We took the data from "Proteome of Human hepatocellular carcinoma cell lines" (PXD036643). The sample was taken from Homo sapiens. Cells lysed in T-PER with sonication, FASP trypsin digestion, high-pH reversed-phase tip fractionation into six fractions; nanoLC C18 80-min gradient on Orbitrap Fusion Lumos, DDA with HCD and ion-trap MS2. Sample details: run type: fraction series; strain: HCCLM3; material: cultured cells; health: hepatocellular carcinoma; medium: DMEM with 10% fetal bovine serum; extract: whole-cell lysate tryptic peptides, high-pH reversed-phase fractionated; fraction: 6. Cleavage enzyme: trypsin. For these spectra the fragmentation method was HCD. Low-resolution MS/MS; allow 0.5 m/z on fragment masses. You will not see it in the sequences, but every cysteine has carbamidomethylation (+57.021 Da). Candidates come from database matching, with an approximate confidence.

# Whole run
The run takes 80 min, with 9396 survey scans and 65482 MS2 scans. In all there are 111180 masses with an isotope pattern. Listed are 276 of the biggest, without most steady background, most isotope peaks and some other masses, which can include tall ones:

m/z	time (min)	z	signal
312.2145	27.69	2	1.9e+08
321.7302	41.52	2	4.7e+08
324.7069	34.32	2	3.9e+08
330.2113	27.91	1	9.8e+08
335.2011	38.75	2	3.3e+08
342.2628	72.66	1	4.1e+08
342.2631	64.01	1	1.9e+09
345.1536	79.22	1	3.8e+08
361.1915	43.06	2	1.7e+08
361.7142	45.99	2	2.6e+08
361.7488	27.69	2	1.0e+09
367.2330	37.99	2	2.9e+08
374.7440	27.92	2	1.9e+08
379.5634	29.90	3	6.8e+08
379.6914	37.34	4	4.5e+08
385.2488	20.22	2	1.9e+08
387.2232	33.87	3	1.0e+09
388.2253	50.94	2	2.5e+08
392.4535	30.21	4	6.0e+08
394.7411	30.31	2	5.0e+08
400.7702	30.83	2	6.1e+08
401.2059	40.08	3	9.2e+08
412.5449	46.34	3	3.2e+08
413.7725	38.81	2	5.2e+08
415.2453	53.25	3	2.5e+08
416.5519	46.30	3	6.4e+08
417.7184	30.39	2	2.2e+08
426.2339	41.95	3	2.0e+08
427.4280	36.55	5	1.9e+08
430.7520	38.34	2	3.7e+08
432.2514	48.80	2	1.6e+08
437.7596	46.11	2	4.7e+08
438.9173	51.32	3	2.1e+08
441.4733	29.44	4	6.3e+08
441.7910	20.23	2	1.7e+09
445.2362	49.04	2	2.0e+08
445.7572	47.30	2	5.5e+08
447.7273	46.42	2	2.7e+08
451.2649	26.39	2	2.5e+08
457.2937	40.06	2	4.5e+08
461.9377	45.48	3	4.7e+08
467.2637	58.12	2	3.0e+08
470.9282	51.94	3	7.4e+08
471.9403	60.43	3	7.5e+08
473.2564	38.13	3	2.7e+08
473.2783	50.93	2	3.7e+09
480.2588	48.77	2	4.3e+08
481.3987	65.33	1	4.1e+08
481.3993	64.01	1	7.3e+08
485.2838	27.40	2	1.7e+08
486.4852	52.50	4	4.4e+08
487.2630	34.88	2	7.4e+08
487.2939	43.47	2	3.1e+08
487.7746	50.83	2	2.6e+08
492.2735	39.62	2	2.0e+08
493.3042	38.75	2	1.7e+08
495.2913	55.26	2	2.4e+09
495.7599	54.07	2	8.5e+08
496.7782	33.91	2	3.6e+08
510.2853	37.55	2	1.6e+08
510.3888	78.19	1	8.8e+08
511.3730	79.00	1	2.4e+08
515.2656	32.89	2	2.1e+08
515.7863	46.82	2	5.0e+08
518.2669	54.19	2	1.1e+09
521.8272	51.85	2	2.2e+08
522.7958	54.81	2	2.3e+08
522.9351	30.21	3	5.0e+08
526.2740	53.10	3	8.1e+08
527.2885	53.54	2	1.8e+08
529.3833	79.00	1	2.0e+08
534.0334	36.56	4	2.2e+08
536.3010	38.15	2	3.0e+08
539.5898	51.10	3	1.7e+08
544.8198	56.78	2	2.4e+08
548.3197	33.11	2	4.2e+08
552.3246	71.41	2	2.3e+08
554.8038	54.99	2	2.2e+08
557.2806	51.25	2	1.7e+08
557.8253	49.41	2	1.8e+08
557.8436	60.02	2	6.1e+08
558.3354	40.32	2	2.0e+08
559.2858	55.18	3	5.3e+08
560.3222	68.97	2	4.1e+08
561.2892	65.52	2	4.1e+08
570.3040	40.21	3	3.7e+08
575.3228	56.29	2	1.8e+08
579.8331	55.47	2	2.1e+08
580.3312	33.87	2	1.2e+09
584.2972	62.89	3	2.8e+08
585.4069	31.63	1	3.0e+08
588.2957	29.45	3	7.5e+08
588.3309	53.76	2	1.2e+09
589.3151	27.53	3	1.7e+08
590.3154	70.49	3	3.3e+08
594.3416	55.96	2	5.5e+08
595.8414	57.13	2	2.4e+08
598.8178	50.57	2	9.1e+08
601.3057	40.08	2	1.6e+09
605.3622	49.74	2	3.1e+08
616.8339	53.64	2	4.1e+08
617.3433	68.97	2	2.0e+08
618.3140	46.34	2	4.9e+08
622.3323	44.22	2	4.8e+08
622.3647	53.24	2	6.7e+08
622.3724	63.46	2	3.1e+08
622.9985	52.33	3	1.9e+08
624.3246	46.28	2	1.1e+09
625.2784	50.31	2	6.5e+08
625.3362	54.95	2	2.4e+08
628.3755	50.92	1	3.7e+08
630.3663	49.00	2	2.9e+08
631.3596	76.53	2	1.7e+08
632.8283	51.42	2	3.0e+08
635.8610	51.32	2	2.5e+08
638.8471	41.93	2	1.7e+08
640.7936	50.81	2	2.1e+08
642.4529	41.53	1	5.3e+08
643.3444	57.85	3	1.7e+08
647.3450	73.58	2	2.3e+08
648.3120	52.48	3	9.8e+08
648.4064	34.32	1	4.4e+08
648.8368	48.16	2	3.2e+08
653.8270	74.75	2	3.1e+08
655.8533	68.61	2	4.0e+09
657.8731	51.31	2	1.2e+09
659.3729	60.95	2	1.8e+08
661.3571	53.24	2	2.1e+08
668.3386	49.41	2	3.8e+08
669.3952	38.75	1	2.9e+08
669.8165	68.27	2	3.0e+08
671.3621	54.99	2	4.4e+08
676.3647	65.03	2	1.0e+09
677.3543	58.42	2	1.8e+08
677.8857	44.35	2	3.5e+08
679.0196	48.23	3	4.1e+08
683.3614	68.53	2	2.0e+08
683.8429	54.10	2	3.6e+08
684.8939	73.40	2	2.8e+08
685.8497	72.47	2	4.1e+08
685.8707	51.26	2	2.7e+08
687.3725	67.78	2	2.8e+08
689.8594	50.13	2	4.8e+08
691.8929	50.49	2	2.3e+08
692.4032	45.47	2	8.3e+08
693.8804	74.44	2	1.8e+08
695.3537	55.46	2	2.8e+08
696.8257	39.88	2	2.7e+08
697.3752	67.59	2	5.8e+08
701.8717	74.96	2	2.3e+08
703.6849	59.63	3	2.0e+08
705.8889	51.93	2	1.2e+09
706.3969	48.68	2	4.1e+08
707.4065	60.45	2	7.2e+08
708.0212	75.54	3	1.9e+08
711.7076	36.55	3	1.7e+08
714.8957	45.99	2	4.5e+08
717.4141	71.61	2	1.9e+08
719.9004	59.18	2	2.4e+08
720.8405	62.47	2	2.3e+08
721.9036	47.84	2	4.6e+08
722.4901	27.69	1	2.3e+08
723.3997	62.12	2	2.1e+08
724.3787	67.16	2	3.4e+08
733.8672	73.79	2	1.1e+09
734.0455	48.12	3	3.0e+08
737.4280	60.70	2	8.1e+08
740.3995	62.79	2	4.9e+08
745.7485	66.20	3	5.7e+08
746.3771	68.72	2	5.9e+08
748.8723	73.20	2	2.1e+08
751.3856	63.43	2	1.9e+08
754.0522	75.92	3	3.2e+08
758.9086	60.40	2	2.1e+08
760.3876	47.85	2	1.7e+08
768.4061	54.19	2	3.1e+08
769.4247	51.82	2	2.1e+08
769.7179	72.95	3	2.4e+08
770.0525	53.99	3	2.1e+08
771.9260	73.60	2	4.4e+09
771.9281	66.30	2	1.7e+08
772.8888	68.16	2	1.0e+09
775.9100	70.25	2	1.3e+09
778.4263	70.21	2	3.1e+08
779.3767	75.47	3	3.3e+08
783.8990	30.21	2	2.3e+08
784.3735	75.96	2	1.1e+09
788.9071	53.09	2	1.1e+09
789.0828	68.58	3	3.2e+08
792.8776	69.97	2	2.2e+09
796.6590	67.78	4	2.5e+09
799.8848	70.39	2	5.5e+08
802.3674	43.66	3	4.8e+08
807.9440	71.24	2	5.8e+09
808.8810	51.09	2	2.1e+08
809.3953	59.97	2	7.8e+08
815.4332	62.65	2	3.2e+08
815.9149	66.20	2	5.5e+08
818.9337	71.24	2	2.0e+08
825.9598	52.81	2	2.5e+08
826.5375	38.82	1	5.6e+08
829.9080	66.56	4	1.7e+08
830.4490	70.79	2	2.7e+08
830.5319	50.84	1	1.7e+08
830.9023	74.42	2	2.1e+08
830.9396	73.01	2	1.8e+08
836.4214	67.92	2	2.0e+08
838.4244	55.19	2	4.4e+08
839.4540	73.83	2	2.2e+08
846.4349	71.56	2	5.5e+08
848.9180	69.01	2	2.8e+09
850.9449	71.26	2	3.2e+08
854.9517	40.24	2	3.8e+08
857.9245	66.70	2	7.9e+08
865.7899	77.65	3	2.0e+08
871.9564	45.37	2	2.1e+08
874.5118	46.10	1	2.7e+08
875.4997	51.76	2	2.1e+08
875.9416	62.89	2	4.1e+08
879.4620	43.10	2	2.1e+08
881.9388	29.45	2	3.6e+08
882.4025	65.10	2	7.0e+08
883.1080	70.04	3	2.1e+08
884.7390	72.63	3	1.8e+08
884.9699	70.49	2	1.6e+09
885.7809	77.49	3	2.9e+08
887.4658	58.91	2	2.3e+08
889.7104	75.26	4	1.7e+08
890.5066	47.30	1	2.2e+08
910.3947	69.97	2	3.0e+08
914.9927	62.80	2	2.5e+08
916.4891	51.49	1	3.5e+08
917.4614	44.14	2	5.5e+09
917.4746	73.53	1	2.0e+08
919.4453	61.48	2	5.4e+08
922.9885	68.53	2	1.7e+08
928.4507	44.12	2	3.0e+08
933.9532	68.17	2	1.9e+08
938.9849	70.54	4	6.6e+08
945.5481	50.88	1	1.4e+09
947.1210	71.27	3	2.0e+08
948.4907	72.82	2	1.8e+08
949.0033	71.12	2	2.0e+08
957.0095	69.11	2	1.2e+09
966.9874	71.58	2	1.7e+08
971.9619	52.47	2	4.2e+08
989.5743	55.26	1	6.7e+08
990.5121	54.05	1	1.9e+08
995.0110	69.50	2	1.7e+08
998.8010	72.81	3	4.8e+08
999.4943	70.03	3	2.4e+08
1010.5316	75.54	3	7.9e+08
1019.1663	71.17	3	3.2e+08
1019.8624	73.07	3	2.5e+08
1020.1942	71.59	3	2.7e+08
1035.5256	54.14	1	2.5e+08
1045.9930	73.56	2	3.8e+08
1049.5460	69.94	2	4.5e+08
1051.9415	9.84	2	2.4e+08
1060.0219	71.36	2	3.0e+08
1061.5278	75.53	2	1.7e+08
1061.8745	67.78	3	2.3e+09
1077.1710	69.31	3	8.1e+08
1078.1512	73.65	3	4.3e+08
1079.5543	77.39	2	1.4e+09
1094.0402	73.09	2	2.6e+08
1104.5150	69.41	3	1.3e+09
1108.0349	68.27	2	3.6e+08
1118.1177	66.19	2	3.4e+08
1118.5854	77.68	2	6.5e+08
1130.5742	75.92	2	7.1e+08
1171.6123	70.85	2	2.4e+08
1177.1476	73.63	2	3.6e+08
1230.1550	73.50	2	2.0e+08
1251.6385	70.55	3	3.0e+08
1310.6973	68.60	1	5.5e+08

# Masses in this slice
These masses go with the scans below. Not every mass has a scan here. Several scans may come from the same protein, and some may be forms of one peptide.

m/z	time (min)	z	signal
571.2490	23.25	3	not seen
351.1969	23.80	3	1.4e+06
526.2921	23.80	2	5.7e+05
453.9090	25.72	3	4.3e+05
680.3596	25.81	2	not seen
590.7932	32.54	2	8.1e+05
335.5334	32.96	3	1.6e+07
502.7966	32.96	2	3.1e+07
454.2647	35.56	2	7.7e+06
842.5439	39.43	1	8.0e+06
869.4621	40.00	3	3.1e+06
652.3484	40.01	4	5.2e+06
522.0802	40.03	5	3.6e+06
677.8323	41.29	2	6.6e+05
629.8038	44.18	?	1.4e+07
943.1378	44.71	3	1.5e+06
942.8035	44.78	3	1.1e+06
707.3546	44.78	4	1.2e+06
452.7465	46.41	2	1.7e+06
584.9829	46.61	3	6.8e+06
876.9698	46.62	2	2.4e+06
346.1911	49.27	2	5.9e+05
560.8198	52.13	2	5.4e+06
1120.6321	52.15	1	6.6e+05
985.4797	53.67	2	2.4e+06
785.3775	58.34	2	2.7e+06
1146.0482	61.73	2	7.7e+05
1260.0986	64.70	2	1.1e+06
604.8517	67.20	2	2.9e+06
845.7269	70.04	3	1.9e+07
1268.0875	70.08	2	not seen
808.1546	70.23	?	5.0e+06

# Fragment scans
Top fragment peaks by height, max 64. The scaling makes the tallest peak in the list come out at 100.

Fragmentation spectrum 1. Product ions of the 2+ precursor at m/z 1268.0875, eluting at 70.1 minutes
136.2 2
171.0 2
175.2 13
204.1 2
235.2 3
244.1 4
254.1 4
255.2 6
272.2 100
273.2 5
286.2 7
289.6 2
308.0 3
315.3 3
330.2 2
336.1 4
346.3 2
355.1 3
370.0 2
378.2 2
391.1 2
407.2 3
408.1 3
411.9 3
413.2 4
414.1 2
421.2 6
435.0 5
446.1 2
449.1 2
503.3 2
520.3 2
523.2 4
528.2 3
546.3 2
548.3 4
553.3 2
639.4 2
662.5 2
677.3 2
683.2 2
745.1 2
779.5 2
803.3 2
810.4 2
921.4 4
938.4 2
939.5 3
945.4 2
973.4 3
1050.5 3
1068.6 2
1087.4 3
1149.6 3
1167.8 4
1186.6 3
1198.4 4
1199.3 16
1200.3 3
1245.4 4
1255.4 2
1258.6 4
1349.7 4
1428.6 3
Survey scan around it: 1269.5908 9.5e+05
Assignments:
* 175.2 = y1 +R
* 272.2 = y2 +P
* 662.5 = y5 +FQD
* 921.4 = y7 +QM
* 1050.5 = y8 +E
* 1149.6 = y9 +V
* 1349.7 = y11 +SL
* 171.0 = b2 +IG
* 286.2 = b3 +D
* 548.3 = b5 +YV
* 973.4 = b8 +QCH
* 1087.4 = b10 +GG
* 1186.6 = b11 +V
* 254.1 = y2-H2O
* 255.2 = y2-NH3
* 421.2 = a4
* 520.3 = a5
* 945.4 = a8
* 136.2 = imm. Y
Match: IGDYVQCHGGVSLVEQMFQDPR
Chance of being right: 0.99
Not ruled out: none
Protein: Histidine--tRNA ligase, mitochondrial (HARS2, P49590)

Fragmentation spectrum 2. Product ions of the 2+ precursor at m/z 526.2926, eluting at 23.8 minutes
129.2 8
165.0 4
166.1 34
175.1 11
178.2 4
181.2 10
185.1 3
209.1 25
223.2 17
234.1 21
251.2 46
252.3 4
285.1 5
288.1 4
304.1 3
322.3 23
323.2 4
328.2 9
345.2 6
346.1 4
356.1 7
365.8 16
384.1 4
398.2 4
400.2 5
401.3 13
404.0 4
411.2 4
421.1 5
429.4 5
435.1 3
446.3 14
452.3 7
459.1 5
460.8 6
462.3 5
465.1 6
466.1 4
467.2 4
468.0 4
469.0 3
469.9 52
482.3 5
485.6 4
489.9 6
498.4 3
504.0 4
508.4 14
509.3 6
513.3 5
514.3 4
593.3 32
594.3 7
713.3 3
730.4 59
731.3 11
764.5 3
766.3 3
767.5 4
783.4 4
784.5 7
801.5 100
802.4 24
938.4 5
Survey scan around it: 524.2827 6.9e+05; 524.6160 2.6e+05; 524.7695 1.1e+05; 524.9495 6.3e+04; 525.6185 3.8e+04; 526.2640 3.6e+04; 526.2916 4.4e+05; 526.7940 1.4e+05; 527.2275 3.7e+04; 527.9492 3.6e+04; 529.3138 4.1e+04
Assignments:
* 175.1 = y1 +R
* 345.2 = y3 +GL
* 446.3 = y4 +T
* 593.3 = y5 +F
* 730.4 = y6 +H
* 365.8 = y6++
* 801.5 = y7 +A
* 401.3 = y7++
* 938.4 = y8 +H
* 469.9 = y8++
* 251.2 = b2 +IH
* 322.3 = b3 +A
* 764.5 = b7
* 328.2 = y3-NH3
* 783.4 = y7-H2O
* 784.5 = y7-NH3
* 234.1 = b2-NH3
* 304.1 = b3-H2O
* 223.2 = a2
* 594.3 = y5 isotope
* 731.3 = y6 isotope
* 802.4 = y7 isotope
Match: IHAHFTGLR
Chance of being right: 0.99
Not ruled out: none
Protein: Seipin (BSCL2, Q96G97)

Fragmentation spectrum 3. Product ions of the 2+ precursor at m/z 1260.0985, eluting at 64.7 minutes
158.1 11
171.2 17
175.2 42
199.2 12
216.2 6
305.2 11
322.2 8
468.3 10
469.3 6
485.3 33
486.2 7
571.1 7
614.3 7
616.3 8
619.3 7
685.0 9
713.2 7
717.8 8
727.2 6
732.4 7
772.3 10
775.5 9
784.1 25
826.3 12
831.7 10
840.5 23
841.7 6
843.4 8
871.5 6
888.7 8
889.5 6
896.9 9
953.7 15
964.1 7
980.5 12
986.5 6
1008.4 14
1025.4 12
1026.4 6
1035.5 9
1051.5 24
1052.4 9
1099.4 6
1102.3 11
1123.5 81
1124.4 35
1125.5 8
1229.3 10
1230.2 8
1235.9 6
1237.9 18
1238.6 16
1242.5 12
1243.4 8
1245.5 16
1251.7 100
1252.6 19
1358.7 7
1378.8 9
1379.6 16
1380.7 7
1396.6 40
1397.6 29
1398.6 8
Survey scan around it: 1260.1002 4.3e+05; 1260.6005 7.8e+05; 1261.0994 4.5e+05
Assignments:
* 175.2 = y1 +R
* 322.2 = y2 +F
* 485.3 = y3 +Y
* 614.3 = y4 +E
* 840.5 = y6 +LI
* 953.7 = y7 +L
* 1396.6 = y11
* 871.5 = y14++ +AHD(+21.98)
* 199.2 = b2 +VV
* 986.5 = b9
* 1123.5 = b10 +D(+21.98)
* 784.1 = b14++
* 896.9 = b16++ +LL
* 158.1 = y1-NH3
* 305.2 = y2-NH3
* 468.3 = y3-NH3
* 1378.8 = y11-H2O
* 171.2 = a2
* 486.2 = y3 isotope
* 841.7 = y6 isotope
* 1124.4 = b10 isotope
* 1397.6 = y11 isotope
Match: VVTNYNSAHDQNSNLLIEYFR + a sodium ion in place of a proton (+21.982 Da) (site open)
Chance of being right: 0.90
Not ruled out: none
Protein: Protein-glutamine gamma-glutamyltransferase 2 (TGM2, P21980)

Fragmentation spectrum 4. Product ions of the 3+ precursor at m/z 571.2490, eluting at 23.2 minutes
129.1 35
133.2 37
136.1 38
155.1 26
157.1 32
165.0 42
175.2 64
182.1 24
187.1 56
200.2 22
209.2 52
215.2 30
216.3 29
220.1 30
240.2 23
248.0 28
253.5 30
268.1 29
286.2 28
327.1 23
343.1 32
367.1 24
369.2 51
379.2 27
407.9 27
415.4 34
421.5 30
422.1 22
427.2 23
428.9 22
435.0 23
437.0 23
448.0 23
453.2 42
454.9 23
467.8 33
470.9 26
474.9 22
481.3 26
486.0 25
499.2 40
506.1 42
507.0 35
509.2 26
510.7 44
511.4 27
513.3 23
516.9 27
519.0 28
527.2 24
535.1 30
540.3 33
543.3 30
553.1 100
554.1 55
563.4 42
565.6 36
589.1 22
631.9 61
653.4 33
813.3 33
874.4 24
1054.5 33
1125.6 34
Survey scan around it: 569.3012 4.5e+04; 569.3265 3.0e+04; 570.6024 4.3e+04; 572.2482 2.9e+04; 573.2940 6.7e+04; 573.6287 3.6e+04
Assignments:
* 175.2 = y1 +R
* 369.2 = y3 +GH
* 506.1 = y4 +H
* 653.4 = y5 +F
* 813.3 = y6 +C
* 1054.5 = y8 +QL
* 1125.6 = y9 +A
* 563.4 = y9++
* 631.9 = y10++ +H
* 248.0 = b2 +CS
* 379.2 = b3 +M
* 467.8 = b12+++
* 513.3 = b13+++ +H
* 157.1 = y1-H2O
* 133.2 = a1
* 220.1 = a2
* 565.6 = p-H2O+++
Match: CSMAHAQLCFHGHR
Chance of being right: 0.99
Not ruled out: none
Protein: C-Jun-amino-terminal kinase-interacting protein 4 (SPAG9, O60271)

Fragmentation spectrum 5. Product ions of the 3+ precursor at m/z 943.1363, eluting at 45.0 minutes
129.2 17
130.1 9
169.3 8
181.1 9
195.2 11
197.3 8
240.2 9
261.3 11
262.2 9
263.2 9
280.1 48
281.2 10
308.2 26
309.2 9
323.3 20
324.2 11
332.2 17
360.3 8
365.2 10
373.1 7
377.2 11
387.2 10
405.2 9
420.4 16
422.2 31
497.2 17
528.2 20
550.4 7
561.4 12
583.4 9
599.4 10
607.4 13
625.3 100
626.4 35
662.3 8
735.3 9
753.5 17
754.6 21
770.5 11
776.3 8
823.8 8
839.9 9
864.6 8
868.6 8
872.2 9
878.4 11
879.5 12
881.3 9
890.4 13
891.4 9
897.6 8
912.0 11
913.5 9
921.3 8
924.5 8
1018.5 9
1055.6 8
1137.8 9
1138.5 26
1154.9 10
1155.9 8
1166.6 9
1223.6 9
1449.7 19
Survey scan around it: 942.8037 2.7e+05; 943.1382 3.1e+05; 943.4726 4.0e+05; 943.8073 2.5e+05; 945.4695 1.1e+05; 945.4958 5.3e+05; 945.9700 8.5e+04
Assignments:
* 261.3 = y3 +GGK
* 332.2 = y4 +A
* 625.3 = y7 +PPV
* 753.5 = y8 +K
* 1055.6 = y11 +SSQ
* 1154.9 = y22++
* 308.2 = b2 +CF
* 422.2 = b3 +N
* 129.2 = y1-H2O
* 607.4 = y7-H2O
* 864.6 = y9-NH3
* 405.2 = b3-NH3
* 921.3 = b16-H2O++
* 280.1 = a2
* 528.2 = y6 or y11++
* 626.4 = y7 isotope
Match: CFNPPPKPEPFQFGQSSQKPPVAGGK selected as M+1
Chance of being right: 0.90
Not ruled out: none
Protein: Phosphorylated adapter RNA export protein (PHAX, Q9H814)

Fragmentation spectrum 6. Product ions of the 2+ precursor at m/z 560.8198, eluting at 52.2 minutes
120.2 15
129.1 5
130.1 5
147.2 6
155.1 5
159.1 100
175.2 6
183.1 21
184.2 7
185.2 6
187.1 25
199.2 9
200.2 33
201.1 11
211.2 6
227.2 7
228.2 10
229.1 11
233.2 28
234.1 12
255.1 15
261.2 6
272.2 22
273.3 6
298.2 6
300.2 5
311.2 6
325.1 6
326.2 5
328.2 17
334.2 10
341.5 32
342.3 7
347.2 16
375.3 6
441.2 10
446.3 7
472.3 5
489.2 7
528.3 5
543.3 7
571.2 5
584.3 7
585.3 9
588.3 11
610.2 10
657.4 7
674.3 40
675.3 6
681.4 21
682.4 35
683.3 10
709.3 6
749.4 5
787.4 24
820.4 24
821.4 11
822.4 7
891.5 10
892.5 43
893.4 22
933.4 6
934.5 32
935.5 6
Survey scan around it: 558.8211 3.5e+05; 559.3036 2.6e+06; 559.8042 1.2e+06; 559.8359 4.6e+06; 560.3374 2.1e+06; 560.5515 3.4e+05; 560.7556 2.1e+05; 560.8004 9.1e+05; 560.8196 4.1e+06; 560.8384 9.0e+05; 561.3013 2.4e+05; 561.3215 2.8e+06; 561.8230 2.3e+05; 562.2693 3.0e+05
Assignments:
* 147.2 = y1 +K
* 234.1 = y2 +S
* 347.2 = y3 +L
* 446.3 = y4 +V
* 674.3 = y6 +NN
* 787.4 = y7 +I
* 934.5 = y8 +F
* 187.1 = b2 +SV
* 334.2 = b3 +F
* 675.3 = b6 +INN
* 129.1 = y1-H2O
* 159.1 = a2
* 120.2 = imm. F
* 935.5 = y8 isotope
Match: SVFINNVLSK
Chance of being right: 0.95
Not ruled out: none
Protein: Protein ELYS (AHCTF1, Q8WYP5)

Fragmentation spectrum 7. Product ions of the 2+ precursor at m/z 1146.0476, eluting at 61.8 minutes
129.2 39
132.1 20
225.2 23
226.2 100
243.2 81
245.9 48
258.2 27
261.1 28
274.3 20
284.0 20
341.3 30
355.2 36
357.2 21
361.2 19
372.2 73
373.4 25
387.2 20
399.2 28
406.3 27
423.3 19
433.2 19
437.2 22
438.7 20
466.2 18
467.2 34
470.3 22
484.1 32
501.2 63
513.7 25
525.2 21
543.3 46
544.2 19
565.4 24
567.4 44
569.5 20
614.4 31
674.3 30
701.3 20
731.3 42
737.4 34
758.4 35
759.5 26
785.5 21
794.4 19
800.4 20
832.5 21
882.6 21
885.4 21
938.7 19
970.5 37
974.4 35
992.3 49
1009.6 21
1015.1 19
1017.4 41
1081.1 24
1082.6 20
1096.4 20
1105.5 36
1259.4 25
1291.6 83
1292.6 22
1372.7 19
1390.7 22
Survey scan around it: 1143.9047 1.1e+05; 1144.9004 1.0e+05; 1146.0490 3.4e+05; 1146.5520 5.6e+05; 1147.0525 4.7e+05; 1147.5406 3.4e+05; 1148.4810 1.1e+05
Assignments:
* 406.3 = y4
* 543.3 = y5 +H
* 731.3 = y7 +ST
* 832.5 = y8 +T
* 992.3 = y9 +C
* 1105.5 = y10 +I
* 1291.6 = y11 +W
* 1390.7 = y12 +V
* 243.2 = b2 +NQ
* 372.2 = b3 +E
* 501.2 = b4 +E
* 614.4 = b5 +L
* 701.3 = b6 +S
* 129.2 = y1-H2O
* 525.2 = y5-H2O
* 974.4 = y9-H2O
* 1372.7 = y12-H2O
* 225.2 = b2-H2O
* 484.1 = b4-NH3
* 373.4 = b3 isotope
* 544.2 = y5 isotope
* 1292.6 = y11 isotope
Match: NQEELSSLVWICTSTHSATK
Chance of being right: 0.99
Not ruled out: none
Protein: C-Jun-amino-terminal kinase-interacting protein 4 (SPAG9, O60271)

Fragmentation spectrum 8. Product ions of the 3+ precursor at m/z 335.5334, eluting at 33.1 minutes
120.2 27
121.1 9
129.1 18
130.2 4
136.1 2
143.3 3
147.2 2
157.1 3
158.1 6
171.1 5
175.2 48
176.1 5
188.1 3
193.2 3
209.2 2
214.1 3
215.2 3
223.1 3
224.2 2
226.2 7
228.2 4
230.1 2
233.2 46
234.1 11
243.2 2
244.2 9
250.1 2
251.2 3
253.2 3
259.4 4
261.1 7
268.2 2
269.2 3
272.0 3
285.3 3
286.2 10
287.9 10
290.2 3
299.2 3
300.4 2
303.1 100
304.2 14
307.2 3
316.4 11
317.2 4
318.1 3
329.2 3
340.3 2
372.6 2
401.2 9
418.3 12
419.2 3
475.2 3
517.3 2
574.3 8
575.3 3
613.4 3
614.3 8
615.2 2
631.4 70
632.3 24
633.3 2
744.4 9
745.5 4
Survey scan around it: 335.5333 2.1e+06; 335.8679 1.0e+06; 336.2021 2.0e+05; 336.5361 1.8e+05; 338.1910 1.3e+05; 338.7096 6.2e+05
Assignments:
* 175.2 = y1 +R
* 303.1 = y2 +K
* 418.3 = y3 +D
* 517.3 = y4 +V
* 574.3 = y5 +G
* 287.9 = y5++
* 631.4 = y6 +G
* 316.4 = y6++
* 744.4 = y7 +L
* 261.1 = b2 +IF
* 157.1 = y1-H2O
* 158.1 = y1-NH3
* 286.2 = y2-NH3
* 401.2 = y3-NH3
* 233.2 = a2
* 120.2 = imm. F
* 419.2 = y3 isotope
* 575.3 = y5 isotope
* 632.3 = y6 isotope
* 745.5 = y7 isotope
Match: IFLGGVDKR
Chance of being right: 0.99
Not ruled out: none
Protein: ADP/ATP translocase 2 (SLC25A5, P05141)

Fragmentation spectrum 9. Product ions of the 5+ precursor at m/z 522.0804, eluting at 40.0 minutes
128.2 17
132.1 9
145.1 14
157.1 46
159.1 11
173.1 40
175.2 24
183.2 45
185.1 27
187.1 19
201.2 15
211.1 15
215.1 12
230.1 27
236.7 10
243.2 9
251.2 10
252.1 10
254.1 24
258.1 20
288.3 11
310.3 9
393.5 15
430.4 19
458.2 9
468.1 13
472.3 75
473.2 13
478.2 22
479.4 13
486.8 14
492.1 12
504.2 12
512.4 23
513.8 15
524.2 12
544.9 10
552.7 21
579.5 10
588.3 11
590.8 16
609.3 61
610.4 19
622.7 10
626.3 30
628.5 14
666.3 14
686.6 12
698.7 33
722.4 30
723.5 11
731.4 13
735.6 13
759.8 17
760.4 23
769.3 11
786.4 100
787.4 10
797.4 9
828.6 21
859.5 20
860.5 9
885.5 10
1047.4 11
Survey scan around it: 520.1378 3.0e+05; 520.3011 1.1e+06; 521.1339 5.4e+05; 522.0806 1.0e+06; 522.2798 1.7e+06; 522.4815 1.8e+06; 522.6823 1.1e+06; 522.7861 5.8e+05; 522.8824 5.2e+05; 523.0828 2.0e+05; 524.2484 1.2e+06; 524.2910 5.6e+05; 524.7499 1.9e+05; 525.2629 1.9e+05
Assignments:
* 175.2 = y1 +R
* 288.3 = y2 +L
* 472.3 = y4 +PS
* 236.7 = y4++
* 609.3 = y5 +H
* 722.4 = y6 +L
* 859.5 = y7 +H
* 430.4 = y7++
* 588.3 = y10++ +STQ
* 731.4 = y14++
* 828.6 = y16++ +HG
* 885.5 = y17++ +N
* 1047.4 = y20++ +PII
* 698.7 = y20+++
* 201.2 = b2 +VT
* 157.1 = y1-H2O
* 183.2 = b2-H2O
* 254.1 = b3-H2O
* 173.1 = a2
* 544.9 = b10++ or y9++
* 628.5 = b13-H2O++ or y18+++
* 759.8 = y15++ or b16++
* 473.2 = y4 isotope
* 610.4 = y5 isotope
* 723.5 = y6 isotope
* 860.5 = y7 isotope
Match: VTAIEPIINHGGASASTQHLHPSLR
Chance of being right: 0.99
Not ruled out: none
Protein: Protein ELYS (AHCTF1, Q8WYP5)

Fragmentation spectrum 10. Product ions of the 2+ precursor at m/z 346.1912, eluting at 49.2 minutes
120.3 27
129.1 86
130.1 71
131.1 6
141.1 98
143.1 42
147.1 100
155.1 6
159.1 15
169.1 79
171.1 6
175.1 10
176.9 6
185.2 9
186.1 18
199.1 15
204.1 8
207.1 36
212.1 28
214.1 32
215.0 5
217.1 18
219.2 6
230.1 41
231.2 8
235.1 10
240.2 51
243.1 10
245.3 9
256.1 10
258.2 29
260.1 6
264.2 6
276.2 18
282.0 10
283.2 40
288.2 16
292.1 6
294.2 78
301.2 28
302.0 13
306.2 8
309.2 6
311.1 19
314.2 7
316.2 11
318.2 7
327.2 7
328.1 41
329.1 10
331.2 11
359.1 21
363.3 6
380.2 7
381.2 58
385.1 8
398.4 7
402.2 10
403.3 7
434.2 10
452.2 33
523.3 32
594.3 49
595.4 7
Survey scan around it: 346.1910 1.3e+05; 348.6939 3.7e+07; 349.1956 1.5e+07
Assignments:
* 147.1 = y1 +K
* 294.2 = y2 +F
* 381.2 = y3 +S
* 452.2 = y4 +A
* 523.3 = y5 +A
* 594.3 = y6 +A
* 169.1 = b2 +PA
* 240.2 = b3 +A
* 311.1 = b4 +A
* 129.1 = y1-H2O
* 276.2 = y2-H2O
* 363.3 = y3-H2O
* 434.2 = y4-H2O
* 380.2 = b5-H2O
* 141.1 = a2
* 212.1 = a3
* 595.4 = y6 isotope
Match: PAAASFK
Chance of being right: 0.99
Not ruled out: none
Protein: Bifunctional purine biosynthesis protein ATIC (ATIC, P31939)

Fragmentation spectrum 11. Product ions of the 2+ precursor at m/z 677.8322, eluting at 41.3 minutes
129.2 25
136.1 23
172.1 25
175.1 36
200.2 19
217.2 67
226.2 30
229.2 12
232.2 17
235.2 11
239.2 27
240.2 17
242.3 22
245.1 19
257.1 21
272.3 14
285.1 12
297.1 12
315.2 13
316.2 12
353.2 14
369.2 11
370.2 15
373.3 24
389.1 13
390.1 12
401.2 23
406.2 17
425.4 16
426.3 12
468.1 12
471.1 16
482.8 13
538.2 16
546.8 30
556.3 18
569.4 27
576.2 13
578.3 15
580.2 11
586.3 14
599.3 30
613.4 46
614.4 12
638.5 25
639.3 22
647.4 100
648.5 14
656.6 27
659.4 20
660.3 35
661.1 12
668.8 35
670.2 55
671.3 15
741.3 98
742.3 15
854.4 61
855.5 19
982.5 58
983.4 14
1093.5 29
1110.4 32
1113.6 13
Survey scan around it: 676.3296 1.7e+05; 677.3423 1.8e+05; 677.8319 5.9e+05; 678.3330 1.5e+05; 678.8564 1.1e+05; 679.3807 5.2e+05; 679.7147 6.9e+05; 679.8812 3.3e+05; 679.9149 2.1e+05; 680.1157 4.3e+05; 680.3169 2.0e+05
Assignments:
* 175.1 = y1 +R
* 406.2 = y3 +CA
* 569.4 = y4 +Y
* 670.2 = y5 +T
* 741.3 = y6 +A
* 854.4 = y7 +L
* 982.5 = y8 +Q
* 1110.4 = y9 +Q
* 245.1 = b2 +MI
* 373.3 = b3 +Q
* 229.2 = y2-NH3
* 389.1 = y3-NH3
* 1093.5 = y9-NH3
* 217.2 = a2
* 668.8 = p-H2O++
* 136.1 = imm. Y
* 671.3 = y5 isotope
* 742.3 = y6 isotope
* 855.5 = y7 isotope
* 983.4 = y8 isotope
Match: MIQQLATYCAR
Chance of being right: 0.99
Not ruled out: none
Protein: Probable ATP-dependent RNA helicase DDX56 (DDX56, Q9NY93)

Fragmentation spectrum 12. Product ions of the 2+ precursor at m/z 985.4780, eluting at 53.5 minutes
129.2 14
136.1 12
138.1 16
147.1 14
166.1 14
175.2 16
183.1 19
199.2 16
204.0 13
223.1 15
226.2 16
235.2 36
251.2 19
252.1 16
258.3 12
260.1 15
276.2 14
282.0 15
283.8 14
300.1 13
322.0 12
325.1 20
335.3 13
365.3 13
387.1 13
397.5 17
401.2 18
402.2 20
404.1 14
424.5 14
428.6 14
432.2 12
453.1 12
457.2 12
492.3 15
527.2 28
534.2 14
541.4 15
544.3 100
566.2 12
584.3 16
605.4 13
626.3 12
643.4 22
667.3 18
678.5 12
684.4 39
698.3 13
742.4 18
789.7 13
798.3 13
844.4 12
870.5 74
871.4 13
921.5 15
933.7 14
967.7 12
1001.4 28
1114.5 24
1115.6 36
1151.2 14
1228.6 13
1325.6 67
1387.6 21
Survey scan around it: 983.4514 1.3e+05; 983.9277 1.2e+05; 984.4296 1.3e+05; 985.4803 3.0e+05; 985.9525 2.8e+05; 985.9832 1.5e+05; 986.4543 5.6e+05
Assignments:
* 175.2 = y1 +R
* 544.3 = y5
* 643.4 = y6 +V
* 870.5 = y9 +GAV
* 1001.4 = y10 +M
* 1115.6 = y11 +N
* 1325.6 = y13 +PI
* 276.2 = b3 +SGM
* 404.1 = b4 +Q
* 527.2 = y5-NH3
* 387.1 = b4-NH3
* 742.4 = b8 or y7
* 1228.6 = b13 or y12
* 871.4 = y9 isotope
Match: SGMQGPSPINMGAVVPQGSR
Chance of being right: 0.99
Not ruled out: none
Protein: Cleavage stimulation factor subunit 2 (CSTF2, P33240)

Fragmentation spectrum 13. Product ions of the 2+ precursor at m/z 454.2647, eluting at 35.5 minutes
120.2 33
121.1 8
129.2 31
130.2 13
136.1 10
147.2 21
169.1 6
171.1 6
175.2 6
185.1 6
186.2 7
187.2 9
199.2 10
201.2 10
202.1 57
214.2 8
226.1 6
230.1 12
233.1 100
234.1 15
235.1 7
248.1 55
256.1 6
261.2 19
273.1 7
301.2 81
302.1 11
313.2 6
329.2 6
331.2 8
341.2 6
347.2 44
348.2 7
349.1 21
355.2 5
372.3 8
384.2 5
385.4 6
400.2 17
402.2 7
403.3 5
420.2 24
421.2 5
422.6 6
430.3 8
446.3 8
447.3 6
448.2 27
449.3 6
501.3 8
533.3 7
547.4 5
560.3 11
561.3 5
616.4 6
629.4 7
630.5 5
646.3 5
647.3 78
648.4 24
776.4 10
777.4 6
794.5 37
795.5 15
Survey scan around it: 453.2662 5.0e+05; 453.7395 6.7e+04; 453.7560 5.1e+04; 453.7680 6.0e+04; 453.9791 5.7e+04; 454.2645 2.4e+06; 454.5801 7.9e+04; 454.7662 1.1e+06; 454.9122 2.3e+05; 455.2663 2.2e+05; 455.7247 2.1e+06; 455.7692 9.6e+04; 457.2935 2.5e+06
Assignments:
* 147.2 = y1 +K
* 248.1 = y2 +T
* 347.2 = y3 +V
* 446.3 = y4 +V
* 560.3 = y5 +N
* 647.3 = y6 +S
* 794.5 = y7 +F
* 261.2 = b2 +LF
* 348.2 = b3 +S
* 561.3 = b5 +NV
* 129.2 = y1-H2O
* 230.1 = y2-H2O
* 329.2 = y3-H2O
* 629.4 = y6-H2O
* 776.4 = y7-H2O
* 233.1 = a2
* 533.3 = a5
* 120.2 = imm. F
* 648.4 = y6 isotope
* 795.5 = y7 isotope
Match: LFSNVVTK
Chance of being right: 0.99
Not ruled out: none
Protein: Bifunctional purine biosynthesis protein ATIC (ATIC, P31939)

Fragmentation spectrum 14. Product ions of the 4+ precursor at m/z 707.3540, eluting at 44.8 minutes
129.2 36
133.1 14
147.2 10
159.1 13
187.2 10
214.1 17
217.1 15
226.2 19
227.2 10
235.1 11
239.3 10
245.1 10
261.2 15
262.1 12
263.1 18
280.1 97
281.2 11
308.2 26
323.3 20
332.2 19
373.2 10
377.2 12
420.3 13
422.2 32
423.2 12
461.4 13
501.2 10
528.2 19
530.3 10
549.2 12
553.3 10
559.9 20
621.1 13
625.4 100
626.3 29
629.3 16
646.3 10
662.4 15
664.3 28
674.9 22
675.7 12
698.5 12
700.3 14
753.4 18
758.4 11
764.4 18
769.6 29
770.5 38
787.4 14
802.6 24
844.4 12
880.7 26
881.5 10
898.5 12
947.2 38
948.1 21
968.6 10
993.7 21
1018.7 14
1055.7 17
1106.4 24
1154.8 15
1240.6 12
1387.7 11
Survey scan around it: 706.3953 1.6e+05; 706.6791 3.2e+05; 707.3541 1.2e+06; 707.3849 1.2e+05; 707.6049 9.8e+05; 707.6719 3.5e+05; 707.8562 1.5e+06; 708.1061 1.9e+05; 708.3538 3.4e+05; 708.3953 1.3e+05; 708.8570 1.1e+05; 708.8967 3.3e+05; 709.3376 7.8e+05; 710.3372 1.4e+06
Assignments:
* 147.2 = y1 +K
* 261.2 = y3 +GG
* 332.2 = y4 +A
* 528.2 = y6 +PV
* 625.4 = y7 +P
* 753.4 = y8 +K
* 377.2 = y8++
* 968.6 = y10 +SQ
* 1055.7 = y11 +S
* 1240.6 = y13 +GQ
* 621.1 = y13++
* 1387.7 = y14 +F
* 758.4 = y15++ +Q
* 880.7 = y17++ +PF
* 993.7 = y19++ +PE
* 1106.4 = y21++ +PK
* 1154.8 = y22++ +P
* 770.5 = y22+++
* 802.6 = y23+++ +P
* 308.2 = b2 +CF
* 422.2 = b3 +N
* 129.2 = y1-H2O
* 187.2 = y2-NH3
* 501.2 = b4-H2O
* 133.1 = a1
* 280.1 = a2
* 423.2 = b3 isotope
* 626.3 = y7 isotope
Match: CFNPPPKPEPFQFGQSSQKPPVAGGK
Chance of being right: 0.99
Not ruled out: none
Protein: Phosphorylated adapter RNA export protein (PHAX, Q9H814)

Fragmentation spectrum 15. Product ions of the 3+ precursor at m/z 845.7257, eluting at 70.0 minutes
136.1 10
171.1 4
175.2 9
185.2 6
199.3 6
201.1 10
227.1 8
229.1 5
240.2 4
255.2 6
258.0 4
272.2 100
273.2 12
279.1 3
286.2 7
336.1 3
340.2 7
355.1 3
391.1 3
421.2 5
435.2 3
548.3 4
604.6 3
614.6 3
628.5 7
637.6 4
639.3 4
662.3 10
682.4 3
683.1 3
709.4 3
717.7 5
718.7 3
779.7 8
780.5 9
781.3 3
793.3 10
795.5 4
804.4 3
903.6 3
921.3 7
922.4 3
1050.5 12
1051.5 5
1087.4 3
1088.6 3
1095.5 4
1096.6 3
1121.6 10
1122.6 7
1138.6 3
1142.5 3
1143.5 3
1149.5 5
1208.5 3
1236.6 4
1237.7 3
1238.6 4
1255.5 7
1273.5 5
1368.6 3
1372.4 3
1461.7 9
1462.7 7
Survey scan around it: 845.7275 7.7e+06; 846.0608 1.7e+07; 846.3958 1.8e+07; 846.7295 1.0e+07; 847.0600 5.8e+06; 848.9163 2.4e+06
Same neutral mass as scan 1, at another charge and at about the same time. The peaks in common include that scan's b3, b5, b10, y1, y2, y5, y8 and y9.
Assignments:
* 175.2 = y1 +R
* 272.2 = y2 +P
* 662.3 = y5 +FQD
* 793.3 = y6 +M
* 1050.5 = y8 +EQ
* 1149.5 = y9 +V
* 171.1 = b2 +IG
* 286.2 = b3 +D
* 548.3 = b5 +YV
* 1087.4 = b10
* 1273.5 = b12 +VS
* 255.2 = y2-NH3
* 1368.6 = b13-H2O
* 421.2 = a4
* 136.1 = imm. Y
* 1051.5 = y8 isotope
Match: IGDYVQCHGGVSLVEQMFQDPR
Chance of being right: 0.99
Not ruled out: none
Protein: Histidine--tRNA ligase, mitochondrial (HARS2, P49590)

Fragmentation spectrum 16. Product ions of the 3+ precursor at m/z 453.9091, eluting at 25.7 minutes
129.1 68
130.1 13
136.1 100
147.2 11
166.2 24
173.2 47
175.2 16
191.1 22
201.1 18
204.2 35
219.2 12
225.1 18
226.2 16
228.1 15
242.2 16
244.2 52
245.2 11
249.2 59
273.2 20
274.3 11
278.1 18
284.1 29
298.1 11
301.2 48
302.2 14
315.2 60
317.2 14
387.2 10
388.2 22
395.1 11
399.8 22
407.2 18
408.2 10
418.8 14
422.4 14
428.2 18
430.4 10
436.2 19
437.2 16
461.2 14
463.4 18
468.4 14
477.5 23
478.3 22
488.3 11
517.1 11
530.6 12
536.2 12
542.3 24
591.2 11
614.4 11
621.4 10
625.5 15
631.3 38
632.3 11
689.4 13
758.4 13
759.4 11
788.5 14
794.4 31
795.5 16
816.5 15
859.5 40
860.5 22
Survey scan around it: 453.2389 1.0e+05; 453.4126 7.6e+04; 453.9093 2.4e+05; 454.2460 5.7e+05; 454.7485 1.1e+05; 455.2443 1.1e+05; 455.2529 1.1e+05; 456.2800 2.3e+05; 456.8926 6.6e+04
Assignments:
* 147.2 = y1 +K
* 244.2 = y2 +P
* 488.3 = y4 +PF
* 758.4 = y7 +GGR
* 859.5 = y8 +T
* 430.4 = y8++
* 530.6 = y10++ +SL
* 301.2 = b2 +YH
* 388.2 = b3 +S
* 129.1 = y1-H2O
* 273.2 = a2
* 136.1 = imm. Y
* 860.5 = y8 isotope
Match: YHSLTGGRPFPK
Chance of being right: 0.99
Not ruled out: none
Protein: Pleckstrin homology-like domain family B member 1 (PHLDB1, Q86UU1)

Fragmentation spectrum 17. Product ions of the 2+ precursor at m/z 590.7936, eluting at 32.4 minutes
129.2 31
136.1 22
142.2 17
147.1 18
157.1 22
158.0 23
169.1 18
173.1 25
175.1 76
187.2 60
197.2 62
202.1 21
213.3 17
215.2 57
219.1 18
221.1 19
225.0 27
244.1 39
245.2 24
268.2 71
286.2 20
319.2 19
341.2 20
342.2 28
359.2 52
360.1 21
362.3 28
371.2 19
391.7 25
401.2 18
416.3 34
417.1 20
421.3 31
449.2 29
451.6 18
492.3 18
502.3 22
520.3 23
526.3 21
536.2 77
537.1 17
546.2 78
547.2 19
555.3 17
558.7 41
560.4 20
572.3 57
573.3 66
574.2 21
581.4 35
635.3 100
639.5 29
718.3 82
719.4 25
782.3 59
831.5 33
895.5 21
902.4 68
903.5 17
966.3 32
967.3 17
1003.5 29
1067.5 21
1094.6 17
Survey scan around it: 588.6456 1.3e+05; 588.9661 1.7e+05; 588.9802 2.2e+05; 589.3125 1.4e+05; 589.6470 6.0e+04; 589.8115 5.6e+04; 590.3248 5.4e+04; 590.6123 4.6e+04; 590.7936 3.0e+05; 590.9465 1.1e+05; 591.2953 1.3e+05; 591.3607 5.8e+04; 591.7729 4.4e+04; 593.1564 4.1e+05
Assignments:
* 175.1 = y1 +R
* 449.2 = y3 +CN
* 536.2 = y4 +S
* 635.3 = y5 +V
* 782.3 = y6 +M(+15.99)
* 391.7 = y6++
* 895.5 = y7 +L
* 966.3 = y8 +A
* 1067.5 = y9 +T
* 215.2 = b2 +IT
* 286.2 = b3 +A
* 546.2 = b5 +LM(+15.99)
* 157.1 = y1-H2O
* 197.2 = b2-H2O
* 268.2 = b3-H2O
* 187.2 = a2
* 371.2 = a4
* 537.1 = y4 isotope
* 547.2 = b5 isotope
* 967.3 = y8 isotope
Match: ITALM(+15.99)VSCNR
Chance of being right: 0.99
Not ruled out: none
Protein: C-Jun-amino-terminal kinase-interacting protein 4 (SPAG9, O60271)

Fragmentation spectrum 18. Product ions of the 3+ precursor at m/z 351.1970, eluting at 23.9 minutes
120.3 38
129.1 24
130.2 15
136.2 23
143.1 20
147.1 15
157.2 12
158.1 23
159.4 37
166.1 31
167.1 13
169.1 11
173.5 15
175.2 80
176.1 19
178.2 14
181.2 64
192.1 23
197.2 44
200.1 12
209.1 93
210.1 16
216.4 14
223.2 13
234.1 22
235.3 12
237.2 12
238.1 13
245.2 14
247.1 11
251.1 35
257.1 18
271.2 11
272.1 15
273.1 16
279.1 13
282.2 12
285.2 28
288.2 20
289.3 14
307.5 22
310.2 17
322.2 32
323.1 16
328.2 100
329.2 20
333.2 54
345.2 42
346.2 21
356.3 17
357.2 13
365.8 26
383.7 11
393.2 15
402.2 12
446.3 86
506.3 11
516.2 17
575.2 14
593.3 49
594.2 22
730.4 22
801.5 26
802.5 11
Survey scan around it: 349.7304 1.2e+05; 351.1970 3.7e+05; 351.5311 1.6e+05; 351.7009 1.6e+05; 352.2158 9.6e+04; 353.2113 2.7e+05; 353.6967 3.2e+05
Same neutral mass as scan 2, in a different charge state and at about the same time. Shared peaks include that scan's b2, b3, y1, y4, y5, y6, y6++ and y7.
Assignments:
* 175.2 = y1 +R
* 288.2 = y2 +L
* 446.3 = y4 +TG
* 593.3 = y5 +F
* 730.4 = y6 +H
* 365.8 = y6++
* 801.5 = y7 +A
* 251.1 = b2 +IH
* 322.2 = b3 +A
* 157.2 = y1-H2O
* 158.1 = y1-NH3
* 271.2 = y2-NH3
* 328.2 = y3-NH3
* 223.2 = a2
* 120.3 = imm. F
* 594.2 = y5 isotope
* 802.5 = y7 isotope
Match: IHAHFTGLR
Chance of being right: 0.99
Not ruled out: none
Protein: Seipin (BSCL2, Q96G97)

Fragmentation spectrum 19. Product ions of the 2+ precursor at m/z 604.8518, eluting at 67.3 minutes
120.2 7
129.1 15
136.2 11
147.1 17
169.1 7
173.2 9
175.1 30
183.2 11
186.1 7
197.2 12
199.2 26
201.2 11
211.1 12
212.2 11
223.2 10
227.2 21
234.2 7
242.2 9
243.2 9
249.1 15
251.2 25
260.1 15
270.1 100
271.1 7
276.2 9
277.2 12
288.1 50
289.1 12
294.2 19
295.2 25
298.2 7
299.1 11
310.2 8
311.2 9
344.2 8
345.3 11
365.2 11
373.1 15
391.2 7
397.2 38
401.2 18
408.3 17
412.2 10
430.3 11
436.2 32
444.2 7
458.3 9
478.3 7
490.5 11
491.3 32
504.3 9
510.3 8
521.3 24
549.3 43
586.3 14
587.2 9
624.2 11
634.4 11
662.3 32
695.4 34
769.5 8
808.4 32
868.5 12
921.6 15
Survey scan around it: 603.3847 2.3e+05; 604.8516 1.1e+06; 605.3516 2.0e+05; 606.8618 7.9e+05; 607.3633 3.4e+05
Assignments:
* 397.2 = y3 +HLQ
* 510.3 = y4 +L
* 624.2 = y5 +N
* 695.4 = y6 +A
* 808.4 = y7 +I
* 921.6 = y8 +L
* 175.1 = b2 +SS
* 288.1 = b3 +L
* 401.2 = b4 +L
* 129.1 = y1-H2O
* 242.2 = y2-H2O
* 270.1 = b3-H2O
* 147.1 = y1 or a2
* 260.1 = y2 or a3
Match: SSLLIANLHLQ
Chance of being right: 0.99
Not ruled out: none
Protein: Protein FAM91A1 (FAM91A1, Q658Y4)

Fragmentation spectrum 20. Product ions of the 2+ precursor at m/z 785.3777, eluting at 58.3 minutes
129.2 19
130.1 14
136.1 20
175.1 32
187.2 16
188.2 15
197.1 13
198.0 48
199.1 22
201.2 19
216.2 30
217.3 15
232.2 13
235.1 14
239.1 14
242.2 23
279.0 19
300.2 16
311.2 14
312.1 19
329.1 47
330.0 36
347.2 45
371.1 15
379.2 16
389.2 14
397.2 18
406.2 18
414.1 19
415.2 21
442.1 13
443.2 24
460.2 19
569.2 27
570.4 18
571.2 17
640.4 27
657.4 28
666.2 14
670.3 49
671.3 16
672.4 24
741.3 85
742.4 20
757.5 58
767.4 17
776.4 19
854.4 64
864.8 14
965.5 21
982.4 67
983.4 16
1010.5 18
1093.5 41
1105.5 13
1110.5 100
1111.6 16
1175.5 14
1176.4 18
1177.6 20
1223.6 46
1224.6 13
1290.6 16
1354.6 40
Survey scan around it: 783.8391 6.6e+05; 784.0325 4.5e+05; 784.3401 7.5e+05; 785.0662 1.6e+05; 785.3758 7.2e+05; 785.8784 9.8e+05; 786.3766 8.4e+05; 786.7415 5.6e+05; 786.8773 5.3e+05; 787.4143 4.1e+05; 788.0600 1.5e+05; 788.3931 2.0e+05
Against scan 11, this peptide measures about 215.09 Da heavier. Recurring here: scan 11's y1, y3, y4, y5, y6, y7, y8 and y9. Moved by the same mass: scan 11's b2 to 460.2 (b4 here).
Assignments:
* 175.1 = y1 +R
* 406.2 = y3 +CA
* 569.2 = y4 +Y
* 670.3 = y5 +T
* 741.3 = y6 +A
* 371.1 = y6++
* 854.4 = y7 +L
* 982.4 = y8 +Q
* 1110.5 = y9 +Q
* 1223.6 = y10 +I
* 1354.6 = y11 +M
* 216.2 = b2 +QS
* 347.2 = b3 +M
* 460.2 = b4 +I
* 389.2 = y3-NH3
* 1093.5 = y9-NH3
* 198.0 = b2-H2O
* 329.1 = b3-H2O
* 442.1 = b4-H2O
* 443.2 = b4-NH3
* 776.4 = p-H2O++
* 136.1 = imm. Y
* 671.3 = y5 isotope
* 742.4 = y6 isotope
* 983.4 = y8 isotope
* 1111.6 = y9 isotope
* 1224.6 = y10 isotope
Match: QSMIQQLATYCAR
Chance of being right: 0.99
Not ruled out: none
Protein: Probable ATP-dependent RNA helicase DDX56 (DDX56, Q9NY93)

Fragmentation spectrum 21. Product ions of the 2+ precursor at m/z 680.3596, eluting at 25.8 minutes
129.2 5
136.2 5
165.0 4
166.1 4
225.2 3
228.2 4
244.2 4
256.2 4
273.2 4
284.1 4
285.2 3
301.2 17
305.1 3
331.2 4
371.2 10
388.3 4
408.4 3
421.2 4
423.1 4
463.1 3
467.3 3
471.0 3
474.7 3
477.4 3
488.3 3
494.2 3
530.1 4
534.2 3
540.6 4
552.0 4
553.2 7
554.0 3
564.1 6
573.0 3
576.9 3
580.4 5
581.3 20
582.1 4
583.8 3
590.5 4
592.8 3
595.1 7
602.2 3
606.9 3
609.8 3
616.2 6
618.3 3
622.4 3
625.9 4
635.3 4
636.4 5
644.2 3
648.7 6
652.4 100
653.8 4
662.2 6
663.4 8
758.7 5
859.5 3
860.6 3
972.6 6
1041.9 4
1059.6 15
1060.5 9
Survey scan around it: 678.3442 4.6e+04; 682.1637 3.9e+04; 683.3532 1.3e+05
Same neutral mass as scan 16, in a different charge state and at about the same time. The peaks in common include that scan's b2, b3, y2, y4 and y8.
Assignments:
* 244.2 = y2 +PK
* 488.3 = y4 +PF
* 859.5 = y8
* 972.6 = y9 +L
* 1059.6 = y10 +S
* 301.2 = b2 +YH
* 388.3 = b3 +S
* 602.2 = b5 +LT
* 129.2 = y1-H2O
* 273.2 = a2
* 371.2 = b3-NH3 or y7-NH3++
* 1060.5 = y10 isotope
Match: YHSLTGGRPFPK
Chance of being right: 0.99
Not ruled out: none
Protein: Pleckstrin homology-like domain family B member 1 (PHLDB1, Q86UU1)

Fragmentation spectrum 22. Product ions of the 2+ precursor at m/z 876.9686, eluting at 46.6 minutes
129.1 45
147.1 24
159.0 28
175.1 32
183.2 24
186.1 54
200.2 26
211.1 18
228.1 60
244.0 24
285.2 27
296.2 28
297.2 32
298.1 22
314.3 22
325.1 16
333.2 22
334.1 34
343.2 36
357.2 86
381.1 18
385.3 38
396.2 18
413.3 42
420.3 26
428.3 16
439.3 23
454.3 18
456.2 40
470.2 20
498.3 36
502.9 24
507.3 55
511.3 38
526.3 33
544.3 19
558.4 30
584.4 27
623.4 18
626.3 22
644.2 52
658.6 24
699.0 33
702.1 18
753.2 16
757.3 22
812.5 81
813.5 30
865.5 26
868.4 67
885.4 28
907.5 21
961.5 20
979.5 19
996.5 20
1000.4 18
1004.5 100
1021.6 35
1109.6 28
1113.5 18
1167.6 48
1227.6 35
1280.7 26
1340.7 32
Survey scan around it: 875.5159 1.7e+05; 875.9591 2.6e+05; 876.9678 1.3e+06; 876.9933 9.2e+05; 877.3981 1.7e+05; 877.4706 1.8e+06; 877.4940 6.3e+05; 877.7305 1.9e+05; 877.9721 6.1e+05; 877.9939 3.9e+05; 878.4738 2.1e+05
Assignments:
* 147.1 = y1 +K
* 333.2 = y2 +W
* 420.3 = y3 +S
* 507.3 = y4 +S
* 644.2 = y5 +H
* 757.3 = y6 +L
* 885.4 = y7 +Q
* 1000.4 = y8 +D
* 1113.5 = y9 +L
* 1227.6 = y10 +N
* 1340.7 = y11 +I
* 186.1 = b2 +KG
* 314.3 = b3 +Q
* 413.3 = b4 +V
* 526.3 = b5 +I
* 996.5 = b9
* 1109.6 = b10 +L
* 129.1 = y1-H2O
* 626.3 = y5-H2O
* 296.2 = b3-H2O
* 297.2 = b3-NH3
* 396.2 = b4-NH3
* 623.4 = b6-NH3
* 979.5 = b9-NH3
* 498.3 = a5
* 159.0 = imm. W
Match: KGQVINLDQLHSSWK
Chance of being right: 0.99
Not ruled out: none
Protein: Protein FAM91A1 (FAM91A1, Q658Y4)

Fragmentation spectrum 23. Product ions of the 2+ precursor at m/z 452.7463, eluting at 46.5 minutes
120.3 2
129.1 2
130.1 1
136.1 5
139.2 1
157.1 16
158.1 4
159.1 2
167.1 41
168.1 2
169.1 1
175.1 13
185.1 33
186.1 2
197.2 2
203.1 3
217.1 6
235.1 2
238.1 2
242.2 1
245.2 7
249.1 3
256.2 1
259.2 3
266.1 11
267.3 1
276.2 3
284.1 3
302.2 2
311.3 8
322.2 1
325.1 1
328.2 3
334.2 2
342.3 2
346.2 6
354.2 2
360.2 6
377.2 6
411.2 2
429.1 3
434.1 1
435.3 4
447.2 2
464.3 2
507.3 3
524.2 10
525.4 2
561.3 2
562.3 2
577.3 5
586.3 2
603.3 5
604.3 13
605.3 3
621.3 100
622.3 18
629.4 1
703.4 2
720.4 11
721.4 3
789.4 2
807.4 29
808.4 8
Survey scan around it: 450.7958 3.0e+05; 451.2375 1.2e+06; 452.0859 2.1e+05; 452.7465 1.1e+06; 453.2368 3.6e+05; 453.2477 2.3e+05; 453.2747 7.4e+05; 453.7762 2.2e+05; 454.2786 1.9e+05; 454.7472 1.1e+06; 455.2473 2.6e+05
Assignments:
* 175.1 = y1 +R
* 276.2 = y2 +T
* 377.2 = y3 +T
* 524.2 = y4 +F
* 621.3 = y5 +P
* 311.3 = y5++
* 720.4 = y6 +V
* 807.4 = y7 +S
* 185.1 = b2 +PS
* 284.1 = b3 +V
* 259.2 = y2-NH3
* 360.2 = y3-NH3
* 507.3 = y4-NH3
* 603.3 = y5-H2O
* 604.3 = y5-NH3
* 167.1 = b2-H2O
* 266.1 = b3-H2O
* 157.1 = a2 or y1-H2O
* 525.4 = y4 isotope
* 605.3 = y5-NH3 isotope
* 622.3 = y5 isotope
* 721.4 = y6 isotope
* 808.4 = y7 isotope
Match: PSVPFTTR
Chance of being right: 0.99
Not ruled out: none
Protein: 1,25-dihydroxyvitamin D(3) 24-hydroxylase, mitochondrial (CYP24A1, Q07973)

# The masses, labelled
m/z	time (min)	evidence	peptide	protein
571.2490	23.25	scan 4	CSMAHAQLCFHGHR	SPAG9
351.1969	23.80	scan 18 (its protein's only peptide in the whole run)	IHAHFTGLR	BSCL2 (rests on one peptide)
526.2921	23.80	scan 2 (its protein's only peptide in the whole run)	IHAHFTGLR	BSCL2 (rests on one peptide)
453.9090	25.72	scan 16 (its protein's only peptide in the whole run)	YHSLTGGRPFPK	PHLDB1 (rests on one peptide)
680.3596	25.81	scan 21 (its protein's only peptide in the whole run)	YHSLTGGRPFPK	PHLDB1 (rests on one peptide)
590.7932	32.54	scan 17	ITALM(+15.99)VSCNR	SPAG9
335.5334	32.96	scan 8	IFLGGVDKR	SLC25A5
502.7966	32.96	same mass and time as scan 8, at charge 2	IFLGGVDKR	SLC25A5
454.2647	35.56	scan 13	LFSNVVTK	ATIC
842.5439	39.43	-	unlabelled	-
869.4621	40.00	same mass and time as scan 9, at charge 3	VTAIEPIINHGGASASTQHLHPSLR	AHCTF1
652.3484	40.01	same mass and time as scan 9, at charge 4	VTAIEPIINHGGASASTQHLHPSLR	AHCTF1
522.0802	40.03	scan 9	VTAIEPIINHGGASASTQHLHPSLR	AHCTF1
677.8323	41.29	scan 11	MIQQLATYCAR	DDX56
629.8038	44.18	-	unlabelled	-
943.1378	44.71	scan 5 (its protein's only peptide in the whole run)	CFNPPPKPEPFQFGQSSQKPPVAGGK selected as M+1	PHAX (rests on one peptide)
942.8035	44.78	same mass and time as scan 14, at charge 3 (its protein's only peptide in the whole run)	CFNPPPKPEPFQFGQSSQKPPVAGGK	PHAX (rests on one peptide)
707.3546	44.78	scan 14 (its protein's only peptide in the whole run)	CFNPPPKPEPFQFGQSSQKPPVAGGK	PHAX (rests on one peptide)
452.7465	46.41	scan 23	PSVPFTTR	CYP24A1
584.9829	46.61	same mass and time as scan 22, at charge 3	KGQVINLDQLHSSWK	FAM91A1
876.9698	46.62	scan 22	KGQVINLDQLHSSWK	FAM91A1
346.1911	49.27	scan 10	PAAASFK	ATIC
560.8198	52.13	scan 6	SVFINNVLSK	AHCTF1
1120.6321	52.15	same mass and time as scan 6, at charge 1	SVFINNVLSK	AHCTF1
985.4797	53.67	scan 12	SGMQGPSPINMGAVVPQGSR	CSTF2
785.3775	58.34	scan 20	QSMIQQLATYCAR	DDX56
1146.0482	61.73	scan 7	NQEELSSLVWICTSTHSATK	SPAG9
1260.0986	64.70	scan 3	VVTNYNSAHDQNSNLLIEYFR + a sodium ion in place of a proton (+21.982 Da) (site open)	TGM2
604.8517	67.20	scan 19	SSLLIANLHLQ	FAM91A1
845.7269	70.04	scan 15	IGDYVQCHGGVSLVEQMFQDPR	HARS2
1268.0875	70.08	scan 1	IGDYVQCHGGVSLVEQMFQDPR	HARS2
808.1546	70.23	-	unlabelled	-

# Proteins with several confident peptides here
- Scans 4, 7 and 17: 3 peptides of C-Jun-amino-terminal kinase-interacting protein 4 (SPAG9, O60271). These scans cover residues 750-769, 1148-1157 and 1210-1223 of its 1321 residues.
- Scans 6 and 9: 2 peptides of Protein ELYS (AHCTF1, Q8WYP5). These scans cover residues 126-150 and 1052-1061 of its 2266 residues.
- Scans 10 and 13: 2 peptides of Bifunctional purine biosynthesis protein ATIC (ATIC, P31939). These scans cover residues 260-266 and 399-406 of its 592 residues.
- Scans 11 and 20: 2 peptides of Probable ATP-dependent RNA helicase DDX56 (DDX56, Q9NY93). These scans cover residues 99-111 of its 547 residues.
- Scans 19 and 22: 2 peptides of Protein FAM91A1 (FAM91A1, Q658Y4). These scans cover residues 298-312 and 828-838 of its 838 residues.